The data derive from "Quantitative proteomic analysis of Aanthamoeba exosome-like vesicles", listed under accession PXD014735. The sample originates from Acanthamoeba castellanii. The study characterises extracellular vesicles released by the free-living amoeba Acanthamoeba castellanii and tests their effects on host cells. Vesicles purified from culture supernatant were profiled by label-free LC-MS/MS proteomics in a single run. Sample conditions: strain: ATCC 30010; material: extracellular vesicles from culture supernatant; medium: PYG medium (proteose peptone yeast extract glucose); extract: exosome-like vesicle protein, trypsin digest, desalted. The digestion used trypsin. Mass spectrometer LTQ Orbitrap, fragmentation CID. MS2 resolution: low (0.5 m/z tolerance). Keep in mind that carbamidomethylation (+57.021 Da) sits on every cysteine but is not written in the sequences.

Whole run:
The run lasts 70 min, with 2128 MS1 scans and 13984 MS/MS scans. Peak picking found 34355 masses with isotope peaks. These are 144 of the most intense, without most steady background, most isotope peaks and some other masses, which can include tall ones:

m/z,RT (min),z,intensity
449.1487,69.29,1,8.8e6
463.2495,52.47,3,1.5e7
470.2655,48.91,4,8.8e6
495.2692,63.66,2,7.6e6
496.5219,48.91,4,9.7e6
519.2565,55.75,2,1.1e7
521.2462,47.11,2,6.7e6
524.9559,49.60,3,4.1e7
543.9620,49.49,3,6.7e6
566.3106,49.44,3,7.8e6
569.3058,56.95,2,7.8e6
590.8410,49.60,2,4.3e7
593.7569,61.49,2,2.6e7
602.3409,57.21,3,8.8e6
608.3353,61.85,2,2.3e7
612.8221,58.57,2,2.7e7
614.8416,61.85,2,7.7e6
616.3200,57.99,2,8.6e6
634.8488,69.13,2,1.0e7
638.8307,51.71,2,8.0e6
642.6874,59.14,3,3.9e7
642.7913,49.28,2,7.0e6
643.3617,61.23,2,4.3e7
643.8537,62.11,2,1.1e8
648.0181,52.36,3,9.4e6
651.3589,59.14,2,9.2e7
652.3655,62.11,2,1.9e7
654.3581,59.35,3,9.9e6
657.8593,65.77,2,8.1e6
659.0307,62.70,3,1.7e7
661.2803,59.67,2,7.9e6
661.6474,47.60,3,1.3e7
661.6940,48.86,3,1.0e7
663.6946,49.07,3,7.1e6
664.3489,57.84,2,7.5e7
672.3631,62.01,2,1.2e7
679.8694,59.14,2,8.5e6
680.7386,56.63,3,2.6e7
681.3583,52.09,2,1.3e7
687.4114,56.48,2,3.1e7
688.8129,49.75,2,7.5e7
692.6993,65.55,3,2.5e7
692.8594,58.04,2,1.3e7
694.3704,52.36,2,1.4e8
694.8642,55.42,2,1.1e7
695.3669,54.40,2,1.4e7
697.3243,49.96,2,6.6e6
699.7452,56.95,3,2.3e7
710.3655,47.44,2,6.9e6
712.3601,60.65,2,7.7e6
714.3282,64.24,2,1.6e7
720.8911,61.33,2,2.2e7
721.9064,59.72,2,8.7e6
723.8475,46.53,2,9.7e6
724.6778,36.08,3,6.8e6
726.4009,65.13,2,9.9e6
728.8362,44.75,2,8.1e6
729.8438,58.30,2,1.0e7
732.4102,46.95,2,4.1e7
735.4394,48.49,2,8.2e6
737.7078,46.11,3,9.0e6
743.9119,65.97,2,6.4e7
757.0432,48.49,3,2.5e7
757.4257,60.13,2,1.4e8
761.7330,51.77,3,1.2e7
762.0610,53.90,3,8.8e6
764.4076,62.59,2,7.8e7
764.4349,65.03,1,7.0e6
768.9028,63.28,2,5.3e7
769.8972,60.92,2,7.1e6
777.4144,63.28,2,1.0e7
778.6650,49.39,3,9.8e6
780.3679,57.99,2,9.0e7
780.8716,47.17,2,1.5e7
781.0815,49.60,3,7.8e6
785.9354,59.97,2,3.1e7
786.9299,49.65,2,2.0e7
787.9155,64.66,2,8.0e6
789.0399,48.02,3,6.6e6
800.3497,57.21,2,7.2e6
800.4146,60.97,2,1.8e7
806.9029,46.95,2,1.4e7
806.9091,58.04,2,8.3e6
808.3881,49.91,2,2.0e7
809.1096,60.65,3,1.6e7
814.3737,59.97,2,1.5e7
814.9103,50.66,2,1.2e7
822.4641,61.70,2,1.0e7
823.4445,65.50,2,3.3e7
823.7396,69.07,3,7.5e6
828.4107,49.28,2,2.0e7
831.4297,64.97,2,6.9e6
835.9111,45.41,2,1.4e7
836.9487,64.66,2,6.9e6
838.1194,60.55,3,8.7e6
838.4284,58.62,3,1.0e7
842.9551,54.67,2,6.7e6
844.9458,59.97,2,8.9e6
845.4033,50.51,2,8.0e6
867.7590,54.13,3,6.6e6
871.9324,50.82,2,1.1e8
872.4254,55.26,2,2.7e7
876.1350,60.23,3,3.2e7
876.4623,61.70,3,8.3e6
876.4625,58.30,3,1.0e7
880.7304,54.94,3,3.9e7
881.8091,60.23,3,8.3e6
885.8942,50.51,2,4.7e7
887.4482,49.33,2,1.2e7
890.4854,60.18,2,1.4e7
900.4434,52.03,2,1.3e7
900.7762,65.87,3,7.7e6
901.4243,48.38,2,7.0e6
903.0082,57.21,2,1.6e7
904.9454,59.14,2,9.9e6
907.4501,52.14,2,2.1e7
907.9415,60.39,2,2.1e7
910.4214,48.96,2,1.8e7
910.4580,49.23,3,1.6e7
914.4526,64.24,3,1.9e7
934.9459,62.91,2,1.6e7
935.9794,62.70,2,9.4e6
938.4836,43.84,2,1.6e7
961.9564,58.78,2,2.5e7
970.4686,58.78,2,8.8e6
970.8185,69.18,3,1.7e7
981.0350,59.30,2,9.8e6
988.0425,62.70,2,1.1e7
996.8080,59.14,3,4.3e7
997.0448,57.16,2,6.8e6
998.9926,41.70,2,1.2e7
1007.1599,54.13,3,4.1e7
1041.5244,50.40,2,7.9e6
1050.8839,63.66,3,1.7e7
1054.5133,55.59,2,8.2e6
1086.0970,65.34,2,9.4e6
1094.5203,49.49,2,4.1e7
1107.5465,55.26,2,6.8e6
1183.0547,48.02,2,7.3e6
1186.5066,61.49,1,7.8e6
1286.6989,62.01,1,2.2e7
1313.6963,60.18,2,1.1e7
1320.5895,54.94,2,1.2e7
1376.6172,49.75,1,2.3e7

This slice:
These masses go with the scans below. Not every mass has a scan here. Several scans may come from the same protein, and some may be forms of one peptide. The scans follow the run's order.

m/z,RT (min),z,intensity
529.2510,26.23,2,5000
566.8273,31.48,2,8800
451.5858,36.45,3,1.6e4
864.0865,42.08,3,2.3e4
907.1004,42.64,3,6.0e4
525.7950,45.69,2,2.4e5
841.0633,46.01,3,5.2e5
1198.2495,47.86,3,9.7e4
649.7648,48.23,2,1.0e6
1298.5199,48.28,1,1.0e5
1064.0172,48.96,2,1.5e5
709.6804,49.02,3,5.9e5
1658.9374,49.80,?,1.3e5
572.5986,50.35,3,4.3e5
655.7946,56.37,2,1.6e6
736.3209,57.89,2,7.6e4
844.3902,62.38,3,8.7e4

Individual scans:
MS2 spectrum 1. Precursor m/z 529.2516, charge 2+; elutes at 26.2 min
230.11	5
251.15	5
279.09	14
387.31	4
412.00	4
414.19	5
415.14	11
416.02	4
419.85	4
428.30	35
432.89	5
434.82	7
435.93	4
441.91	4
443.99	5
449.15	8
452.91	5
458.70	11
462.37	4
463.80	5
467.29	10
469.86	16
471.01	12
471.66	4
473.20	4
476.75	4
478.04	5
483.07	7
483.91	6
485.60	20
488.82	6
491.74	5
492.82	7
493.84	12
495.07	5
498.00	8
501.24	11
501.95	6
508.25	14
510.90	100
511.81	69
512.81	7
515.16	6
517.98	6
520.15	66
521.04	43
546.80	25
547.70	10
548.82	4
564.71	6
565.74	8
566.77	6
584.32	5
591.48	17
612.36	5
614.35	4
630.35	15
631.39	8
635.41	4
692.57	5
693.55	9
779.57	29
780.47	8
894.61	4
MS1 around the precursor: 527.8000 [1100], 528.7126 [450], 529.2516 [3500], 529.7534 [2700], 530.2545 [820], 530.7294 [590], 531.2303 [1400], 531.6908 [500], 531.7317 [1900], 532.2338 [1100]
Marked peaks: 428.30 -> y4, 591.48 -> y5 +Y, 692.57 -> y6 +T, 779.57 -> y7 +S, 894.61 -> y8 +D, 279.09 -> b2 +YD, 467.29 -> b4 +ST, 630.35 -> b5 +Y, 449.15 -> b4-H2O, 612.36 -> b5-H2O, 251.15 -> a2, 520.15 -> precursor-H2O^2, 780.47 -> y7 13C
Best match: YDSTYPGVR (firm)
Source protein: Secreted protein (ACA1_033720, L8GGX2)

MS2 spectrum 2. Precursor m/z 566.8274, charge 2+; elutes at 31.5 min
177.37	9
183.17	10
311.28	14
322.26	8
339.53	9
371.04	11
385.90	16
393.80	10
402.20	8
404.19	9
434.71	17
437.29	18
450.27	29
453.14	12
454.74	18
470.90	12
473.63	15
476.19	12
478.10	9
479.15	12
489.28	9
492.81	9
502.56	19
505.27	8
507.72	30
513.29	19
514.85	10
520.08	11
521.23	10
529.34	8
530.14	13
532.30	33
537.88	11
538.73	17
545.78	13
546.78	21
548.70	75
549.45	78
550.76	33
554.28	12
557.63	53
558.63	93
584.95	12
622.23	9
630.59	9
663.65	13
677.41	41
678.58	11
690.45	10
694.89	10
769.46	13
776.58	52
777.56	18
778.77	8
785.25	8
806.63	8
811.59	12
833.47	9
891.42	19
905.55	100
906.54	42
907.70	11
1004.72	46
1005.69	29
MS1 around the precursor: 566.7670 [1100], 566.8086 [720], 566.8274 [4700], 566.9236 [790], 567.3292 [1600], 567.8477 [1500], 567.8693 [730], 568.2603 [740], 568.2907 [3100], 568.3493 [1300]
Marked peaks: 322.26 -> y2 +FR, 450.27 -> y3 +Q, 549.45 -> y4 +V, 677.41 -> y5 +Q, 776.58 -> y6 +V, 905.55 -> y7 +E, 1004.72 -> y8 +V, 811.59 -> b7, 339.53 -> y5^2 or b3-H2O, 557.63 -> precursor-H2O^2, 678.58 -> y5 13C, 777.56 -> y6 13C, 906.54 -> y7 13C, 1005.69 -> y8 13C
Best match: KVEVQVQFR (firm)
Source protein: Glycosyl hydrolase, putative (ACA1_038240, L8GLE7)

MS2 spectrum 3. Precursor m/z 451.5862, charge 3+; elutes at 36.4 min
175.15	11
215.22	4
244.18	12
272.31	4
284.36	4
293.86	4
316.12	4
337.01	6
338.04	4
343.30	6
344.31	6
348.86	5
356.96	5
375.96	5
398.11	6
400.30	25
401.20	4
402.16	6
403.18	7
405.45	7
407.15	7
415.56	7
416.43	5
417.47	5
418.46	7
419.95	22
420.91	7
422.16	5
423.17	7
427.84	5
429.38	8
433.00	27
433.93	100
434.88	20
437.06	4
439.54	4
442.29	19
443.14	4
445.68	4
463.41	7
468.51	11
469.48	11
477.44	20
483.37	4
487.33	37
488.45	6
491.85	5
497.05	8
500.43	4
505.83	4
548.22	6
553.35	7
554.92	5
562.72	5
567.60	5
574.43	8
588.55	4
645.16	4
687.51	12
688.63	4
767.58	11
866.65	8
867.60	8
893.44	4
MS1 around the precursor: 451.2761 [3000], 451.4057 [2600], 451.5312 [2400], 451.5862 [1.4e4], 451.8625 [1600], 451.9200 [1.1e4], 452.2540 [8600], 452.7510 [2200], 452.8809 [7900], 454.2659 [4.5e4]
Marked peaks: 175.15 -> y1 +R, 272.31 -> y2 +P, 343.30 -> y3 +A, 400.30 -> y4 +G, 487.33 -> y5 +S, 244.18 -> y5^2, 284.36 -> b3 +VAL, 767.58 -> b8, 866.65 -> b9 +V, 433.93 -> b9^2, 477.44 -> b10^2 +S, 505.83 -> b11^2 +G, 468.51 -> b10-H2O^2, 401.20 -> y4 13C, 488.45 -> y5 13C
Best match: VALHFAAGVSGAPR (firm)
Source protein: non-specific serine/threonine protein kinase (ACA1_279480, L8H940)

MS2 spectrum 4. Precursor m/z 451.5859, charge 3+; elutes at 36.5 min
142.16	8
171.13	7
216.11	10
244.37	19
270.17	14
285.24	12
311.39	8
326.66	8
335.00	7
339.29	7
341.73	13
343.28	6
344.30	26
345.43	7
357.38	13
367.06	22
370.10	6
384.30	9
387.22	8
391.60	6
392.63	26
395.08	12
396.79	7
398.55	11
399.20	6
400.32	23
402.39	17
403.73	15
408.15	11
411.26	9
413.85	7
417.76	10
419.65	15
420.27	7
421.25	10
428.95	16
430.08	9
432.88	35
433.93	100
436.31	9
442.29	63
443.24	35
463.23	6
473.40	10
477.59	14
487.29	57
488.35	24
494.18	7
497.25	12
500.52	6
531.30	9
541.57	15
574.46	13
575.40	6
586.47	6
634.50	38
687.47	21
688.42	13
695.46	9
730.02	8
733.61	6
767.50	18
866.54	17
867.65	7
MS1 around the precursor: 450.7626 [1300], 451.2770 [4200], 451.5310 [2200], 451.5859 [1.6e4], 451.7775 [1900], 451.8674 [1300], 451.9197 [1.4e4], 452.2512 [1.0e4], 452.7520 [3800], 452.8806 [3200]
Same precursor as scan 3 and at about the same time. The peaks in common include scan 3's b8, b9, b9^2, b10^2, y3, y4, y5 and y5^2.
Marked peaks: 343.28 -> y3 +APR, 400.32 -> y4 +G, 487.29 -> y5 +S, 244.37 -> y5^2, 586.47 -> y6 +V, 395.08 -> y12^3, 171.13 -> b2 +VA, 421.25 -> b4 +LH, 767.50 -> b8, 866.54 -> b9 +V, 433.93 -> b9^2, 477.59 -> b10^2 +S, 541.57 -> b12^2 +GA, 384.30 -> b8^2 or y9-H2O^2, 488.35 -> y5 13C, 867.65 -> b9 13C
Best match: VALHFAAGVSGAPR (firm)
Source protein: non-specific serine/threonine protein kinase (ACA1_279480, L8H940)

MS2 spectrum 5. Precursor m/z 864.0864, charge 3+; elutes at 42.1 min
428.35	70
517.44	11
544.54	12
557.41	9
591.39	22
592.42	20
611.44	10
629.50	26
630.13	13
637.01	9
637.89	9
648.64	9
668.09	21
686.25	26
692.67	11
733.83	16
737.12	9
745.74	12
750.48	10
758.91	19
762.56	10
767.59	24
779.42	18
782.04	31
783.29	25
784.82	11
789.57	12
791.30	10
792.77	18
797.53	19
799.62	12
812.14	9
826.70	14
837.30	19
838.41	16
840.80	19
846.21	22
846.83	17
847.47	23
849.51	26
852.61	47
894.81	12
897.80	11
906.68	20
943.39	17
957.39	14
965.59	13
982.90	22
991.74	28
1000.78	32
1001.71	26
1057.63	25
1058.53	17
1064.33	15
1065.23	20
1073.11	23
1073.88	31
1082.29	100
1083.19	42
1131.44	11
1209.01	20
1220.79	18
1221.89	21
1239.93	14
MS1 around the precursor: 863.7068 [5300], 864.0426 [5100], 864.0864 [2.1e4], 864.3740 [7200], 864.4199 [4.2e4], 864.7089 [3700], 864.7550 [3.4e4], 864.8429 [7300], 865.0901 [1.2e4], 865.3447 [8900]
Against scan 1, the neutral mass is about 1532.75 Da heavier. Shared peaks include that scan's y4, y5 and y7.
Marked peaks: 428.35 -> y4, 591.39 -> y5 +Y, 779.42 -> y7 +ST, 1057.63 -> y9 +YD, 1220.79 -> y10 +Y, 629.50 -> b12^2, 686.25 -> b13^2 +L, 767.59 -> b14^2 +Y, 906.68 -> b16^2 +YD, 1000.78 -> b18^2 +ST, 1082.29 -> b19^2 +Y, 745.74 -> y13^2 or y20^3, 1058.53 -> y9 13C
Best match: IENRPDTTSSGVLYYDSTYPGVR (firm)
Source protein: Secreted protein (ACA1_033720, L8GGX2)

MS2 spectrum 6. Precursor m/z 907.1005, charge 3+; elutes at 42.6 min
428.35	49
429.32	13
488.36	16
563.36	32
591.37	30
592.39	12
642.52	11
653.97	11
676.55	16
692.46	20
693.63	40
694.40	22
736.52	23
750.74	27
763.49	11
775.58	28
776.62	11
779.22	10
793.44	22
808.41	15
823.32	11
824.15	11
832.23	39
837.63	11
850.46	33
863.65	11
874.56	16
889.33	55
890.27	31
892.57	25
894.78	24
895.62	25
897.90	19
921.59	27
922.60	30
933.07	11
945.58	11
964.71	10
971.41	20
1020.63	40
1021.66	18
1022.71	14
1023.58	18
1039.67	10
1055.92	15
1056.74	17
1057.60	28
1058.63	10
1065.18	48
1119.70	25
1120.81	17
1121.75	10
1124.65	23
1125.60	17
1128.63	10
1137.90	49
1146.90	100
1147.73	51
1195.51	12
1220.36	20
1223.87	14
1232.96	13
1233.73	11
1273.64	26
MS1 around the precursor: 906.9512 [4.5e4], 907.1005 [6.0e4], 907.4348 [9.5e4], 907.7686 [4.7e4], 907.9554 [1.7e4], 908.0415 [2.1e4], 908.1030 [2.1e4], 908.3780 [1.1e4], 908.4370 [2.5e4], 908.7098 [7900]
Compared with scan 5, this peptide measures about 129.04 Da heavier. Shared peaks include that scan's y4, y5 and y9. Shifted by that mass, divided by the ion's charge: scan 5's b12^2 to 693.63 (b13^2 here), b13^2 to 750.74 (b14^2 here), b14^2 to 832.23 (b15^2 here), b16^2 to 971.41 (b17^2 here), b18^2 to 1065.18 (b19^2 here).
Marked peaks: 428.35 -> y4, 591.37 -> y5 +Y, 692.46 -> y6 +T, 1057.60 -> y9 +YDS, 642.52 -> b5, 693.63 -> b13^2, 750.74 -> b14^2 +L, 832.23 -> b15^2 +Y, 971.41 -> b17^2 +YD, 1065.18 -> b19^2 +ST, 1146.90 -> b20^2 +Y, 1195.51 -> b21^2 +P, 1223.87 -> b22^2 +G, 429.32 -> y4 13C, 592.39 -> y5 13C, 1058.63 -> y9 13C
Best match: EIENRPDTTSSGVLYYDSTYPGVR (firm)
Source protein: Secreted protein (ACA1_033720, L8GGX2)

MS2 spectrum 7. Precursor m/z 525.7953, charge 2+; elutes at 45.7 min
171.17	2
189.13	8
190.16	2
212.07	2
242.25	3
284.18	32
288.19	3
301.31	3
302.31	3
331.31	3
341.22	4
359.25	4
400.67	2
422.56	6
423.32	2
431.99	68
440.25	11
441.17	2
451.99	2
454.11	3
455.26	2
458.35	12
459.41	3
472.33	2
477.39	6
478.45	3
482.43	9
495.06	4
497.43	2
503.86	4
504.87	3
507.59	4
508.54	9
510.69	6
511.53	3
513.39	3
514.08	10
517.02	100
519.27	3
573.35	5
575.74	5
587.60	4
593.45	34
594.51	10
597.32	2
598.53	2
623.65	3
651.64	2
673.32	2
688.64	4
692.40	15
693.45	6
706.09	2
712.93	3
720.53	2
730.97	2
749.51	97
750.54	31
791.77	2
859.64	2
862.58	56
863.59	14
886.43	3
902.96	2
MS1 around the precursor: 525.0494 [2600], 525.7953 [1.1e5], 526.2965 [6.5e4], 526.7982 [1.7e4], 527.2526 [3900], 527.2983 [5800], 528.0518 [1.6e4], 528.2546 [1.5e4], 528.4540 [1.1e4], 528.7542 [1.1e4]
Marked peaks: 593.45 -> y5, 692.40 -> y6 +V, 749.51 -> y7 +G, 862.58 -> y8 +I, 431.99 -> y8^2, 482.43 -> y9^2 +T, 189.13 -> b2 +ST, 302.31 -> b3 +I, 359.25 -> b4 +G, 458.35 -> b5 +V, 573.35 -> b6 +D, 242.25 -> y2-H2O, 171.17 -> b2-H2O, 284.18 -> b3-H2O, 341.22 -> b4-H2O, 440.25 -> b5-H2O, 517.02 -> precursor-H2O^2, 441.17 -> b5-H2O 13C, 459.41 -> b5 13C, 594.51 -> y5 13C, 693.45 -> y6 13C, 750.54 -> y7 13C, 863.59 -> y8 13C
Best match: STIGVDFALK (firm)
Source protein: Ras subfamily protein (ACA1_181840, L8H6Y7)

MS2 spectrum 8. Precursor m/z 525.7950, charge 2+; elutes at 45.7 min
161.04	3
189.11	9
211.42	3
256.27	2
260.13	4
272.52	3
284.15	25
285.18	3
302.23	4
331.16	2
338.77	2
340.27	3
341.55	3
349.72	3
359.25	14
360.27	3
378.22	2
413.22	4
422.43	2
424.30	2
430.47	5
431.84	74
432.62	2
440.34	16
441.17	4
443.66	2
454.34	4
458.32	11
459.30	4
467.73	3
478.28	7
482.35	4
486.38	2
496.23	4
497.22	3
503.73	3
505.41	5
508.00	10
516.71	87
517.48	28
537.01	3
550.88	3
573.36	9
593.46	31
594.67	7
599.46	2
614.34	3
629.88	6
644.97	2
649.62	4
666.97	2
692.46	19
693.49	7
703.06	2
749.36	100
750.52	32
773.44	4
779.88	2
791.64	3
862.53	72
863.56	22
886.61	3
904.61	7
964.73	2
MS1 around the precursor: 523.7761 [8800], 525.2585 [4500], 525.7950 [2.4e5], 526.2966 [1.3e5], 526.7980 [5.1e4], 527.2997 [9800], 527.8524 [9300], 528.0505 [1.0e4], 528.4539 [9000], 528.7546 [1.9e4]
The same precursor as scan 7 and at about the same time. The peaks in common include that scan's b5, b6, y5, y6, y7, y8, y8^2 and y9^2.
Marked peaks: 260.13 -> y2 +LK, 478.28 -> y4 +FA, 593.46 -> y5 +D, 692.46 -> y6 +V, 749.36 -> y7 +G, 862.53 -> y8 +I, 431.84 -> y8^2, 482.35 -> y9^2 +T, 189.11 -> b2 +ST, 302.23 -> b3 +I, 359.25 -> b4 +G, 458.32 -> b5 +V, 573.36 -> b6 +D, 904.61 -> b9 +FAL, 284.15 -> b3-H2O, 440.34 -> b5-H2O, 773.44 -> b8-H2O, 886.61 -> b9-H2O, 161.04 -> a2, 516.71 -> precursor-H2O^2, 360.27 -> b4 13C, 441.17 -> b5-H2O 13C, 459.30 -> b5 13C, 693.49 -> y6 13C, 750.52 -> y7 13C, 863.56 -> y8 13C
Best match: STIGVDFALK (firm)
Source protein: Ras subfamily protein (ACA1_181840, L8H6Y7)

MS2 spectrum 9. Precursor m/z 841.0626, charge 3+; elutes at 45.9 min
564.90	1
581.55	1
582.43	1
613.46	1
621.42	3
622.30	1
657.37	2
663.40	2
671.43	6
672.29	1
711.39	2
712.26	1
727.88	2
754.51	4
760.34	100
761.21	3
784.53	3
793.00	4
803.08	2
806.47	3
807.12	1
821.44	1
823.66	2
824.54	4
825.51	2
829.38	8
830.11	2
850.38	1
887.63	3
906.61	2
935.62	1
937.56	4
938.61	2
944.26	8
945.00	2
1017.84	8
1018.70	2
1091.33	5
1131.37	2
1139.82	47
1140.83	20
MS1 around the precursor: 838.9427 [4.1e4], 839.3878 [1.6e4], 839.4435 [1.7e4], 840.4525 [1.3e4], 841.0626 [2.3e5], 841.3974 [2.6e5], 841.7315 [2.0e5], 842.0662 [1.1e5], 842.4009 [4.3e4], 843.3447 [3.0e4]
Marked peaks: 824.54 -> y7, 937.56 -> y8 +I, 829.38 -> y14^2, 944.26 -> y16^2 +ND, 1091.33 -> y18^2 +FF, 727.88 -> y18^3, 1139.82 -> y19^2 +P, 760.34 -> y19^3, 793.00 -> b13^2, 806.47 -> y7-H2O, 825.51 -> y7 13C, 938.61 -> y8 13C
Best match: NEPFFNDNQQHNVIIEYSQGK (good)
Source protein: Filamin repeat domain containing protein (ACA1_149410, L8HDD6)

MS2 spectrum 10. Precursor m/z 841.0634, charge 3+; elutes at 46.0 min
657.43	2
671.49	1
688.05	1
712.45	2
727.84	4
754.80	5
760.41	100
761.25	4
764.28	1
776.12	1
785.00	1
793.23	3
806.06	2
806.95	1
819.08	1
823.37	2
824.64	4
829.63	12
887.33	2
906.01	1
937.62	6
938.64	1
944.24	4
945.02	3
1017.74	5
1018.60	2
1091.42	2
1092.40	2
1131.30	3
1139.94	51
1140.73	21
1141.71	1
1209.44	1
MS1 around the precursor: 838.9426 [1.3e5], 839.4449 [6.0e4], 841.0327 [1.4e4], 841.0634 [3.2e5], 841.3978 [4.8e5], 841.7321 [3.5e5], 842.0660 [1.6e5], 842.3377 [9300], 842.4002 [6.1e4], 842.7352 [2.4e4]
Same precursor as scan 9 and at about the same time. The peaks in common include scan 9's y7, y8, y14^2, y16^2, y18^2, y18^3, y19^2 and y19^3.
Marked peaks: 824.64 -> y7, 937.62 -> y8 +I, 829.63 -> y14^2, 944.24 -> y16^2 +ND, 1017.74 -> y17^2 +F, 1091.42 -> y18^2 +F, 727.84 -> y18^3, 1139.94 -> y19^2 +P, 760.41 -> y19^3, 938.64 -> y8 13C
Best match: NEPFFNDNQQHNVIIEYSQGK (good)
Source protein: Filamin repeat domain containing protein (ACA1_149410, L8HDD6)

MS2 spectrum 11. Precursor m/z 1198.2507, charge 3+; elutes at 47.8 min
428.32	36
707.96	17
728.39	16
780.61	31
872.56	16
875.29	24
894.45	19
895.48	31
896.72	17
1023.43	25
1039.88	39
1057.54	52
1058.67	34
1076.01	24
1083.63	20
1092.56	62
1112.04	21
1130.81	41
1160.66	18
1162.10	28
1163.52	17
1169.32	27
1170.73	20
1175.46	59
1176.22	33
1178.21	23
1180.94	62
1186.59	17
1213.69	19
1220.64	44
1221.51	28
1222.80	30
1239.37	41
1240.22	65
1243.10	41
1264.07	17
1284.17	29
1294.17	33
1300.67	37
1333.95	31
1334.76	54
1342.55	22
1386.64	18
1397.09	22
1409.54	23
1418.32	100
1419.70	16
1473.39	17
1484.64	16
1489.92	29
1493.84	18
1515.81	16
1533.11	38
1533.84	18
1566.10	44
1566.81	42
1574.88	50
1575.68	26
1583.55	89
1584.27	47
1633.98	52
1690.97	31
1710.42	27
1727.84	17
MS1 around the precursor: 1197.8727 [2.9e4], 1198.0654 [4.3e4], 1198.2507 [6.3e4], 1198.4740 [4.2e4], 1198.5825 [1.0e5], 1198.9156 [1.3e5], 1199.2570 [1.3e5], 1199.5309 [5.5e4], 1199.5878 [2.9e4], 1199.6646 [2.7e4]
Compared with scan 6, the neutral mass is about 873.45 Da heavier. Shared peaks include that scan's y4 and y9. Moved by the same mass, divided by the ion's charge: scan 6's b5 to 1515.81 (b13 here), b13^2 to 1130.81 (b21^2 here), b20^2 to 1583.55 (b28^2 here).
Marked peaks: 428.32 -> y4, 894.45 -> y8, 1057.54 -> y9 +Y, 1220.64 -> y10 +Y, 1333.95 -> y11 +L, 1489.92 -> y13 +GV, 1039.88 -> y19^2, 1239.37 -> y22^2 +ENR, 1160.66 -> y31^3, 1515.81 -> b13, 1727.84 -> b15 +PD, 1130.81 -> b21^2, 1583.55 -> b28^2, 1342.55 -> b12-NH3, 1178.21 -> b22-H2O^2, 1058.67 -> y9 13C, 1221.51 -> y10 13C
Best match: LTITTTQDEIENRPDTTSSGVLYYDSTYPGVR (good)
Source protein: Secreted protein (ACA1_033720, L8GGX2)

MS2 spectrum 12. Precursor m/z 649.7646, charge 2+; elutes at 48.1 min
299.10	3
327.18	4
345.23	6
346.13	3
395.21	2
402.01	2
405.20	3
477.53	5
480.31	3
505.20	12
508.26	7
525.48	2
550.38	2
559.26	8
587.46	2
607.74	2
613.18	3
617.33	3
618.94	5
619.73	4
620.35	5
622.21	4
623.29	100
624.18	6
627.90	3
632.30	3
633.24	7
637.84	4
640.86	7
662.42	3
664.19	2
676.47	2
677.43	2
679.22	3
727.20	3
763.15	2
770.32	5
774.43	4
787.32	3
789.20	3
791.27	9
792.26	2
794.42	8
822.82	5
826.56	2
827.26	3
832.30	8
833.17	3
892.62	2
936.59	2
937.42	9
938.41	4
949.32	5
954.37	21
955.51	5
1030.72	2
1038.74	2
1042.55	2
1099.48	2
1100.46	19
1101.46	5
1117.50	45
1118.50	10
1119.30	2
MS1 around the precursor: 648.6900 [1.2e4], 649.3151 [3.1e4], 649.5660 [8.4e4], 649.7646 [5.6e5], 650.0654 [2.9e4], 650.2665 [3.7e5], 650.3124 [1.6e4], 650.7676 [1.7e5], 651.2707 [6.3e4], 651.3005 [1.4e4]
Marked peaks: 345.23 -> y2 +YY, 508.26 -> y3 +Y, 622.21 -> y4 +N, 679.22 -> y5 +G, 794.42 -> y6 +D, 505.20 -> b4, 620.35 -> b5 +D, 677.43 -> b6 +G, 791.27 -> b7 +N, 954.37 -> b8 +Y, 1117.50 -> b9 +Y, 327.18 -> y2-H2O, 774.43 -> b7-NH3, 937.42 -> b8-NH3, 1099.48 -> b9-H2O, 1100.46 -> b9-NH3, 792.26 -> b7 13C, 938.41 -> b8-NH3 13C, 955.51 -> b8 13C, 1101.46 -> b9-NH3 13C, 1118.50 -> b9 13C
Best match: IDFEDGNYYY (firm)
Source protein: Secreted protein (ACA1_033720, L8GGX2)

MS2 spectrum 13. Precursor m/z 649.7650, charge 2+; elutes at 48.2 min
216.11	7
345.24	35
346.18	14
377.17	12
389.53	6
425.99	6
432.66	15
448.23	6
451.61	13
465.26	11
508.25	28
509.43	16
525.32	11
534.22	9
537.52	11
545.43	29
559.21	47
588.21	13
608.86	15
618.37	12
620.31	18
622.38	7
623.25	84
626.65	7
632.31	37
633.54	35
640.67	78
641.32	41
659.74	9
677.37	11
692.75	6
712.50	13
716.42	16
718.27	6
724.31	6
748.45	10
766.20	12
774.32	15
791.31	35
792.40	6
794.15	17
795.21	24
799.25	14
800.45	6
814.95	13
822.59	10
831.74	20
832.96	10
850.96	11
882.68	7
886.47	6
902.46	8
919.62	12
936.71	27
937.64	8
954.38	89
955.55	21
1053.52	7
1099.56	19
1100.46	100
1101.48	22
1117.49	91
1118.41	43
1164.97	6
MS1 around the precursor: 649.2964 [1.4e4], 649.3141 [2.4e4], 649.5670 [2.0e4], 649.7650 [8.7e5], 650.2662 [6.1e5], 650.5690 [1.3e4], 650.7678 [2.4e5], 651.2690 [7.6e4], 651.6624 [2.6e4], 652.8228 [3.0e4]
Same precursor as scan 12 and at about the same time. Shared peaks include scan 12's b5, b6, b7, b8, b9, y2, y3 and y4.
Marked peaks: 345.24 -> y2 +YY, 508.25 -> y3 +Y, 622.38 -> y4 +N, 620.31 -> b5, 677.37 -> b6 +G, 791.31 -> b7 +N, 954.38 -> b8 +Y, 1117.49 -> b9 +Y, 1053.52 -> y8-NH3, 774.32 -> b7-NH3, 1099.56 -> b9-H2O, 1100.46 -> b9-NH3, 640.67 -> precursor-H2O^2, 792.40 -> b7 13C, 955.55 -> b8 13C, 1101.48 -> b9-NH3 13C, 1118.41 -> b9 13C
Best match: IDFEDGNYYY (firm)
Source protein: Secreted protein (ACA1_033720, L8GGX2)

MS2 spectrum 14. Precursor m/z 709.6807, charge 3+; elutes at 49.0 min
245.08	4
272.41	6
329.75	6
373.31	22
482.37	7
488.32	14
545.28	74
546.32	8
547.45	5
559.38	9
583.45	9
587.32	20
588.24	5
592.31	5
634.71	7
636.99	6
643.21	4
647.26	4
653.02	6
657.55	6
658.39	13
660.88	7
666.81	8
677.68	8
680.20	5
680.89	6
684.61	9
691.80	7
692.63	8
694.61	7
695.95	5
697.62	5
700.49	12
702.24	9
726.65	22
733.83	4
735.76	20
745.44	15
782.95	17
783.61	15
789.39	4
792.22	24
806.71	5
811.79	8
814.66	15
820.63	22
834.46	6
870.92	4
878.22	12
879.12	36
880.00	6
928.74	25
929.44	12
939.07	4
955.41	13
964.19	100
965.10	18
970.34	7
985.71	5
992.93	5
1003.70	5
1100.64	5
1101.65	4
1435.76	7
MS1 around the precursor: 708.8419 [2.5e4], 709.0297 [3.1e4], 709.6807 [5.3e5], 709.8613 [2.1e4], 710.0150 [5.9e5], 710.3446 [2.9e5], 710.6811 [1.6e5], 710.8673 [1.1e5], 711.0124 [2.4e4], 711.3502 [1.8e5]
Marked peaks: 373.31 -> y3 +PTR, 488.32 -> y4 +D, 545.28 -> y5 +G, 658.39 -> y6 +L, 329.75 -> y6^2, 745.44 -> y7 +S, 559.38 -> y10^2 +KDE, 814.66 -> y14^2, 879.12 -> y15^2 +E, 928.74 -> y16^2 +V, 964.19 -> y17^2 +A, 647.26 -> b6, 691.80 -> b12^2, 735.76 -> b13^2 +S, 792.22 -> b14^2 +L, 820.63 -> b15^2 +G, 878.22 -> b16^2 +D, 482.37 -> b5-H2O, 726.65 -> b13-H2O^2, 782.95 -> b14-H2O^2, 546.32 -> y5 13C
Best match: SLAVEFDTFKDESLGDPTR (firm)
Source protein: Filamin repeat domain containing protein (ACA1_149410, L8HDD6)

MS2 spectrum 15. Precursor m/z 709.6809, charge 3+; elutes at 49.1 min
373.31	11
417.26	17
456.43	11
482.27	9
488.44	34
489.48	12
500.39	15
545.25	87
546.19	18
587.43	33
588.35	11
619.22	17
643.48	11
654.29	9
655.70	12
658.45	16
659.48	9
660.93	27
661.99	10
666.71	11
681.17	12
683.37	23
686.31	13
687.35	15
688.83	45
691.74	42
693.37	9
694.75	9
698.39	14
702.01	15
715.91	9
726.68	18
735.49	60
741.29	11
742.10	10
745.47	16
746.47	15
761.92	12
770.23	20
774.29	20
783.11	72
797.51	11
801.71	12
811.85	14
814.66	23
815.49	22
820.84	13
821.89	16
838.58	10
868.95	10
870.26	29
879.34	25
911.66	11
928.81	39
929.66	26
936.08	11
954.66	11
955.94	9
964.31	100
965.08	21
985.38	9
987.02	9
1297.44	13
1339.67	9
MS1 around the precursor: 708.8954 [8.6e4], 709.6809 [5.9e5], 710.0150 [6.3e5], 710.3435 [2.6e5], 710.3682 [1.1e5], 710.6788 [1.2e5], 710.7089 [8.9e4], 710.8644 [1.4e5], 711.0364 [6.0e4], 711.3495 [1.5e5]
The same precursor as scan 14 and at about the same time. Shared peaks include scan 14's y4, y5, y6, y7, y14^2, y15^2, y16^2 and y17^2.
Marked peaks: 373.31 -> y3 +PTR, 488.44 -> y4 +D, 545.25 -> y5 +G, 658.45 -> y6 +L, 745.47 -> y7 +S, 741.29 -> y13^2, 814.66 -> y14^2 +F, 879.34 -> y15^2 +E, 928.81 -> y16^2 +V, 964.31 -> y17^2 +A, 500.39 -> b5, 691.74 -> b12^2, 735.49 -> b13^2 +S, 820.84 -> b15^2 +LG, 482.27 -> b5-H2O, 783.11 -> b14-H2O^2, 489.48 -> y4 13C, 546.19 -> y5 13C, 659.48 -> y6 13C
Best match: SLAVEFDTFKDESLGDPTR (firm)
Source protein: Filamin repeat domain containing protein (ACA1_149410, L8HDD6)

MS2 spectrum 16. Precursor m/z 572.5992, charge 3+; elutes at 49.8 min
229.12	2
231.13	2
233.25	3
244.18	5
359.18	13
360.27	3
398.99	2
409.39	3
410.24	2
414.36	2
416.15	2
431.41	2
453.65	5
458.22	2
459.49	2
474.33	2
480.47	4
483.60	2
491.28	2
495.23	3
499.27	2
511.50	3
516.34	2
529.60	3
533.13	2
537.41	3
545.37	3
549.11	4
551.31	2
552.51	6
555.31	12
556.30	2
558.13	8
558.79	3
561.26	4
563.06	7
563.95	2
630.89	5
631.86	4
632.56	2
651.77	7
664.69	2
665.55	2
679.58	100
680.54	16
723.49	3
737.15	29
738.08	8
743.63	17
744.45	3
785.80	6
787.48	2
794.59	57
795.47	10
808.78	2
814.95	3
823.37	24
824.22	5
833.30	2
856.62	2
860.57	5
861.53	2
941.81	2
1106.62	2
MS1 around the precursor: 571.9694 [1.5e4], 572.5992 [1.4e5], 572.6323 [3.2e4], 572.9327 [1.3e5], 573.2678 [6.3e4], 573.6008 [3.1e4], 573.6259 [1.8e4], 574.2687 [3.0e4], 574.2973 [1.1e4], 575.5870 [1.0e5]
Marked peaks: 723.49 -> y5, 860.57 -> y6 +H, 480.47 -> y7^2 +V, 630.89 -> y9^2 +DW, 679.58 -> y10^2 +P, 737.15 -> y11^2 +D, 794.59 -> y12^2 +D, 823.37 -> y13^2 +G, 244.18 -> b3 +AGD, 359.18 -> b4 +D, 1106.62 -> b10, 360.27 -> b4 13C, 861.53 -> y6 13C
Best match: AGDDPDWVHIWNYK (firm)
Source protein: Secreted protein (ACA1_033720, L8GGX2)

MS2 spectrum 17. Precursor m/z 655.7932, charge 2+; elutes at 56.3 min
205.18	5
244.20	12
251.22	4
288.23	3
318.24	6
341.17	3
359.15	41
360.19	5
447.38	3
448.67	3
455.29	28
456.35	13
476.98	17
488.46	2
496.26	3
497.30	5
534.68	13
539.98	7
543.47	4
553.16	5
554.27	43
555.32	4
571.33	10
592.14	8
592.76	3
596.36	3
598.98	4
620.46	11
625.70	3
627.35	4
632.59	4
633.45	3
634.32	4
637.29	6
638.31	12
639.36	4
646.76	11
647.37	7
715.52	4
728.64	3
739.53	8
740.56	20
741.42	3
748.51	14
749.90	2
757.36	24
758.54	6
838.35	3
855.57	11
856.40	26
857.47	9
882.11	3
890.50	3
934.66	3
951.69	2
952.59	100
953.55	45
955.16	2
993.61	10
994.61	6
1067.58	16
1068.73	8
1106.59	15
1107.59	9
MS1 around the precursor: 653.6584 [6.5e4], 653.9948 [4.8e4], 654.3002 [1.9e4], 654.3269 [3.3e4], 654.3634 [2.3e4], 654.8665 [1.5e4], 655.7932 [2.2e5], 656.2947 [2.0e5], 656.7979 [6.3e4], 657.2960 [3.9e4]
Compared with scan 16, this peptide measures about 405.20 Da lighter. Recurring here: scan 16's b3, b4 and b10. Moved by the same mass, divided by the ion's charge: scan 16's y5 to 318.24 (y2 here), y6 to 455.29 (y3 here), y10^2 to 476.98 (y7^2 here), y11^2 to 534.68 (y8^2 here), y12^2 to 592.14 (y9^2 here).
Marked peaks: 205.18 -> y1 +W, 318.24 -> y2 +I, 455.29 -> y3 +H, 554.27 -> y4 +V, 740.56 -> y5 +W, 855.57 -> y6 +D, 952.59 -> y7 +P, 476.98 -> y7^2, 1067.58 -> y8 +D, 534.68 -> y8^2, 592.14 -> y9^2 +D, 620.46 -> y10^2 +G, 244.20 -> b3 +AGD, 359.15 -> b4 +D, 571.33 -> b6 +PD, 757.36 -> b7 +W, 856.40 -> b8 +V, 993.61 -> b9 +H, 1106.59 -> b10 +I, 341.17 -> b4-H2O, 838.35 -> b8-H2O, 646.76 -> precursor-H2O^2, 360.19 -> b4 13C, 555.32 -> y4 13C, 741.42 -> y5 13C, 758.54 -> b7 13C, 857.47 -> b8 13C, 953.55 -> y7 13C, 994.61 -> b9 13C, 1068.73 -> y8 13C, 1107.59 -> b10 13C
Best match: AGDDPDWVHIW (firm)
Source protein: Secreted protein (ACA1_033720, L8GGX2)

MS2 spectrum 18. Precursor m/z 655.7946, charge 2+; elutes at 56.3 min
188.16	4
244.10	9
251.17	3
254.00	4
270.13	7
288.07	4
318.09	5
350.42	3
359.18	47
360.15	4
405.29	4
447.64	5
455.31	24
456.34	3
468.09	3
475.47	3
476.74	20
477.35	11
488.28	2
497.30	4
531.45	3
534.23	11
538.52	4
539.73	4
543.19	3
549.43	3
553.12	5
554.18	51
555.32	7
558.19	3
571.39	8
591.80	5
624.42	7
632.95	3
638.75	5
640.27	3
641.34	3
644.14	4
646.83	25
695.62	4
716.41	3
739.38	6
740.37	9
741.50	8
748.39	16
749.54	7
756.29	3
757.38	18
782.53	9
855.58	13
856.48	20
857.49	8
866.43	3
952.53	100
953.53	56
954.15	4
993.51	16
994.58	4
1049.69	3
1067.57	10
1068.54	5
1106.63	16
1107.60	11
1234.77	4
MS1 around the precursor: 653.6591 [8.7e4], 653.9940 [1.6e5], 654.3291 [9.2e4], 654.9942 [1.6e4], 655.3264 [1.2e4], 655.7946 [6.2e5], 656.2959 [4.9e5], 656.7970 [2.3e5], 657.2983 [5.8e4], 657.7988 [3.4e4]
The same precursor as scan 17 and at about the same time. Shared peaks include that scan's y4, y5, y6, y7, y7^2, y8, y8^2 and y9^2.
Marked peaks: 318.09 -> y2 +IW, 455.31 -> y3 +H, 554.18 -> y4 +V, 740.37 -> y5 +W, 855.58 -> y6 +D, 952.53 -> y7 +P, 476.74 -> y7^2, 1067.57 -> y8 +D, 534.23 -> y8^2, 591.80 -> y9^2 +D, 244.10 -> b3 +AGD, 359.18 -> b4 +D, 571.39 -> b6 +PD, 757.38 -> b7 +W, 856.48 -> b8 +V, 993.51 -> b9 +H, 1106.63 -> b10 +I, 1049.69 -> y8-H2O, 553.12 -> b6-H2O, 739.38 -> b7-H2O, 646.83 -> precursor-H2O^2, 360.15 -> b4 13C, 555.32 -> y4 13C, 857.49 -> b8 13C, 953.53 -> y7 13C, 994.58 -> b9 13C, 1068.54 -> y8 13C, 1107.60 -> b10 13C
Best match: AGDDPDWVHIW (firm)
Source protein: Secreted protein (ACA1_033720, L8GGX2)

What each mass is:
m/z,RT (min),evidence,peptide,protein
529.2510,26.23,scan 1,YDSTYPGVR,Secreted protein (L8GGX2)
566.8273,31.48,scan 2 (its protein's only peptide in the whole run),KVEVQVQFR,"Glycosyl hydrolase, putative (L8GLE7) (rests on one peptide)"
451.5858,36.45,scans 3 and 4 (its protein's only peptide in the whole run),VALHFAAGVSGAPR,non-specific serine/threonine protein kinase (L8H940) (rests on one peptide)
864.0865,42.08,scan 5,IENRPDTTSSGVLYYDSTYPGVR,Secreted protein (L8GGX2)
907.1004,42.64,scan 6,EIENRPDTTSSGVLYYDSTYPGVR,Secreted protein (L8GGX2)
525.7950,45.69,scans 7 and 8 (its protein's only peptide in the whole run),STIGVDFALK,Ras subfamily protein (L8H6Y7) (rests on one peptide)
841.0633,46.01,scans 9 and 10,NEPFFNDNQQHNVIIEYSQGK,Filamin repeat domain containing protein (L8HDD6)
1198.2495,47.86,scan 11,LTITTTQDEIENRPDTTSSGVLYYDSTYPGVR,Secreted protein (L8GGX2)
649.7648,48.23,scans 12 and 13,IDFEDGNYYY,Secreted protein (L8GGX2)
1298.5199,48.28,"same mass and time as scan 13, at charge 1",IDFEDGNYYY,Secreted protein (L8GGX2)
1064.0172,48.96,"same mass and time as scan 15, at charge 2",SLAVEFDTFKDESLGDPTR,Filamin repeat domain containing protein (L8HDD6)
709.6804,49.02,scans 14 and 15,SLAVEFDTFKDESLGDPTR,Filamin repeat domain containing protein (L8HDD6)
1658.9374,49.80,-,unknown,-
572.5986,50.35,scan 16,AGDDPDWVHIWNYK,Secreted protein (L8GGX2)
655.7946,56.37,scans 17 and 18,AGDDPDWVHIW,Secreted protein (L8GGX2)
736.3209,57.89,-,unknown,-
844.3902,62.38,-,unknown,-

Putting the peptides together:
- Scans 1, 5, 6, 11, 12, 13, 16, 17 and 18: 7 peptides of Secreted protein (ACA1_033720, L8GGX2). These scans cover residues 37-68, 78-91 and 163-172 of its 217 residues.
- Scans 9, 10, 14 and 15: 2 peptides of Filamin repeat domain containing protein (ACA1_149410, L8HDD6). These scans cover residues 149-167 and 193-213 of its 882 residues.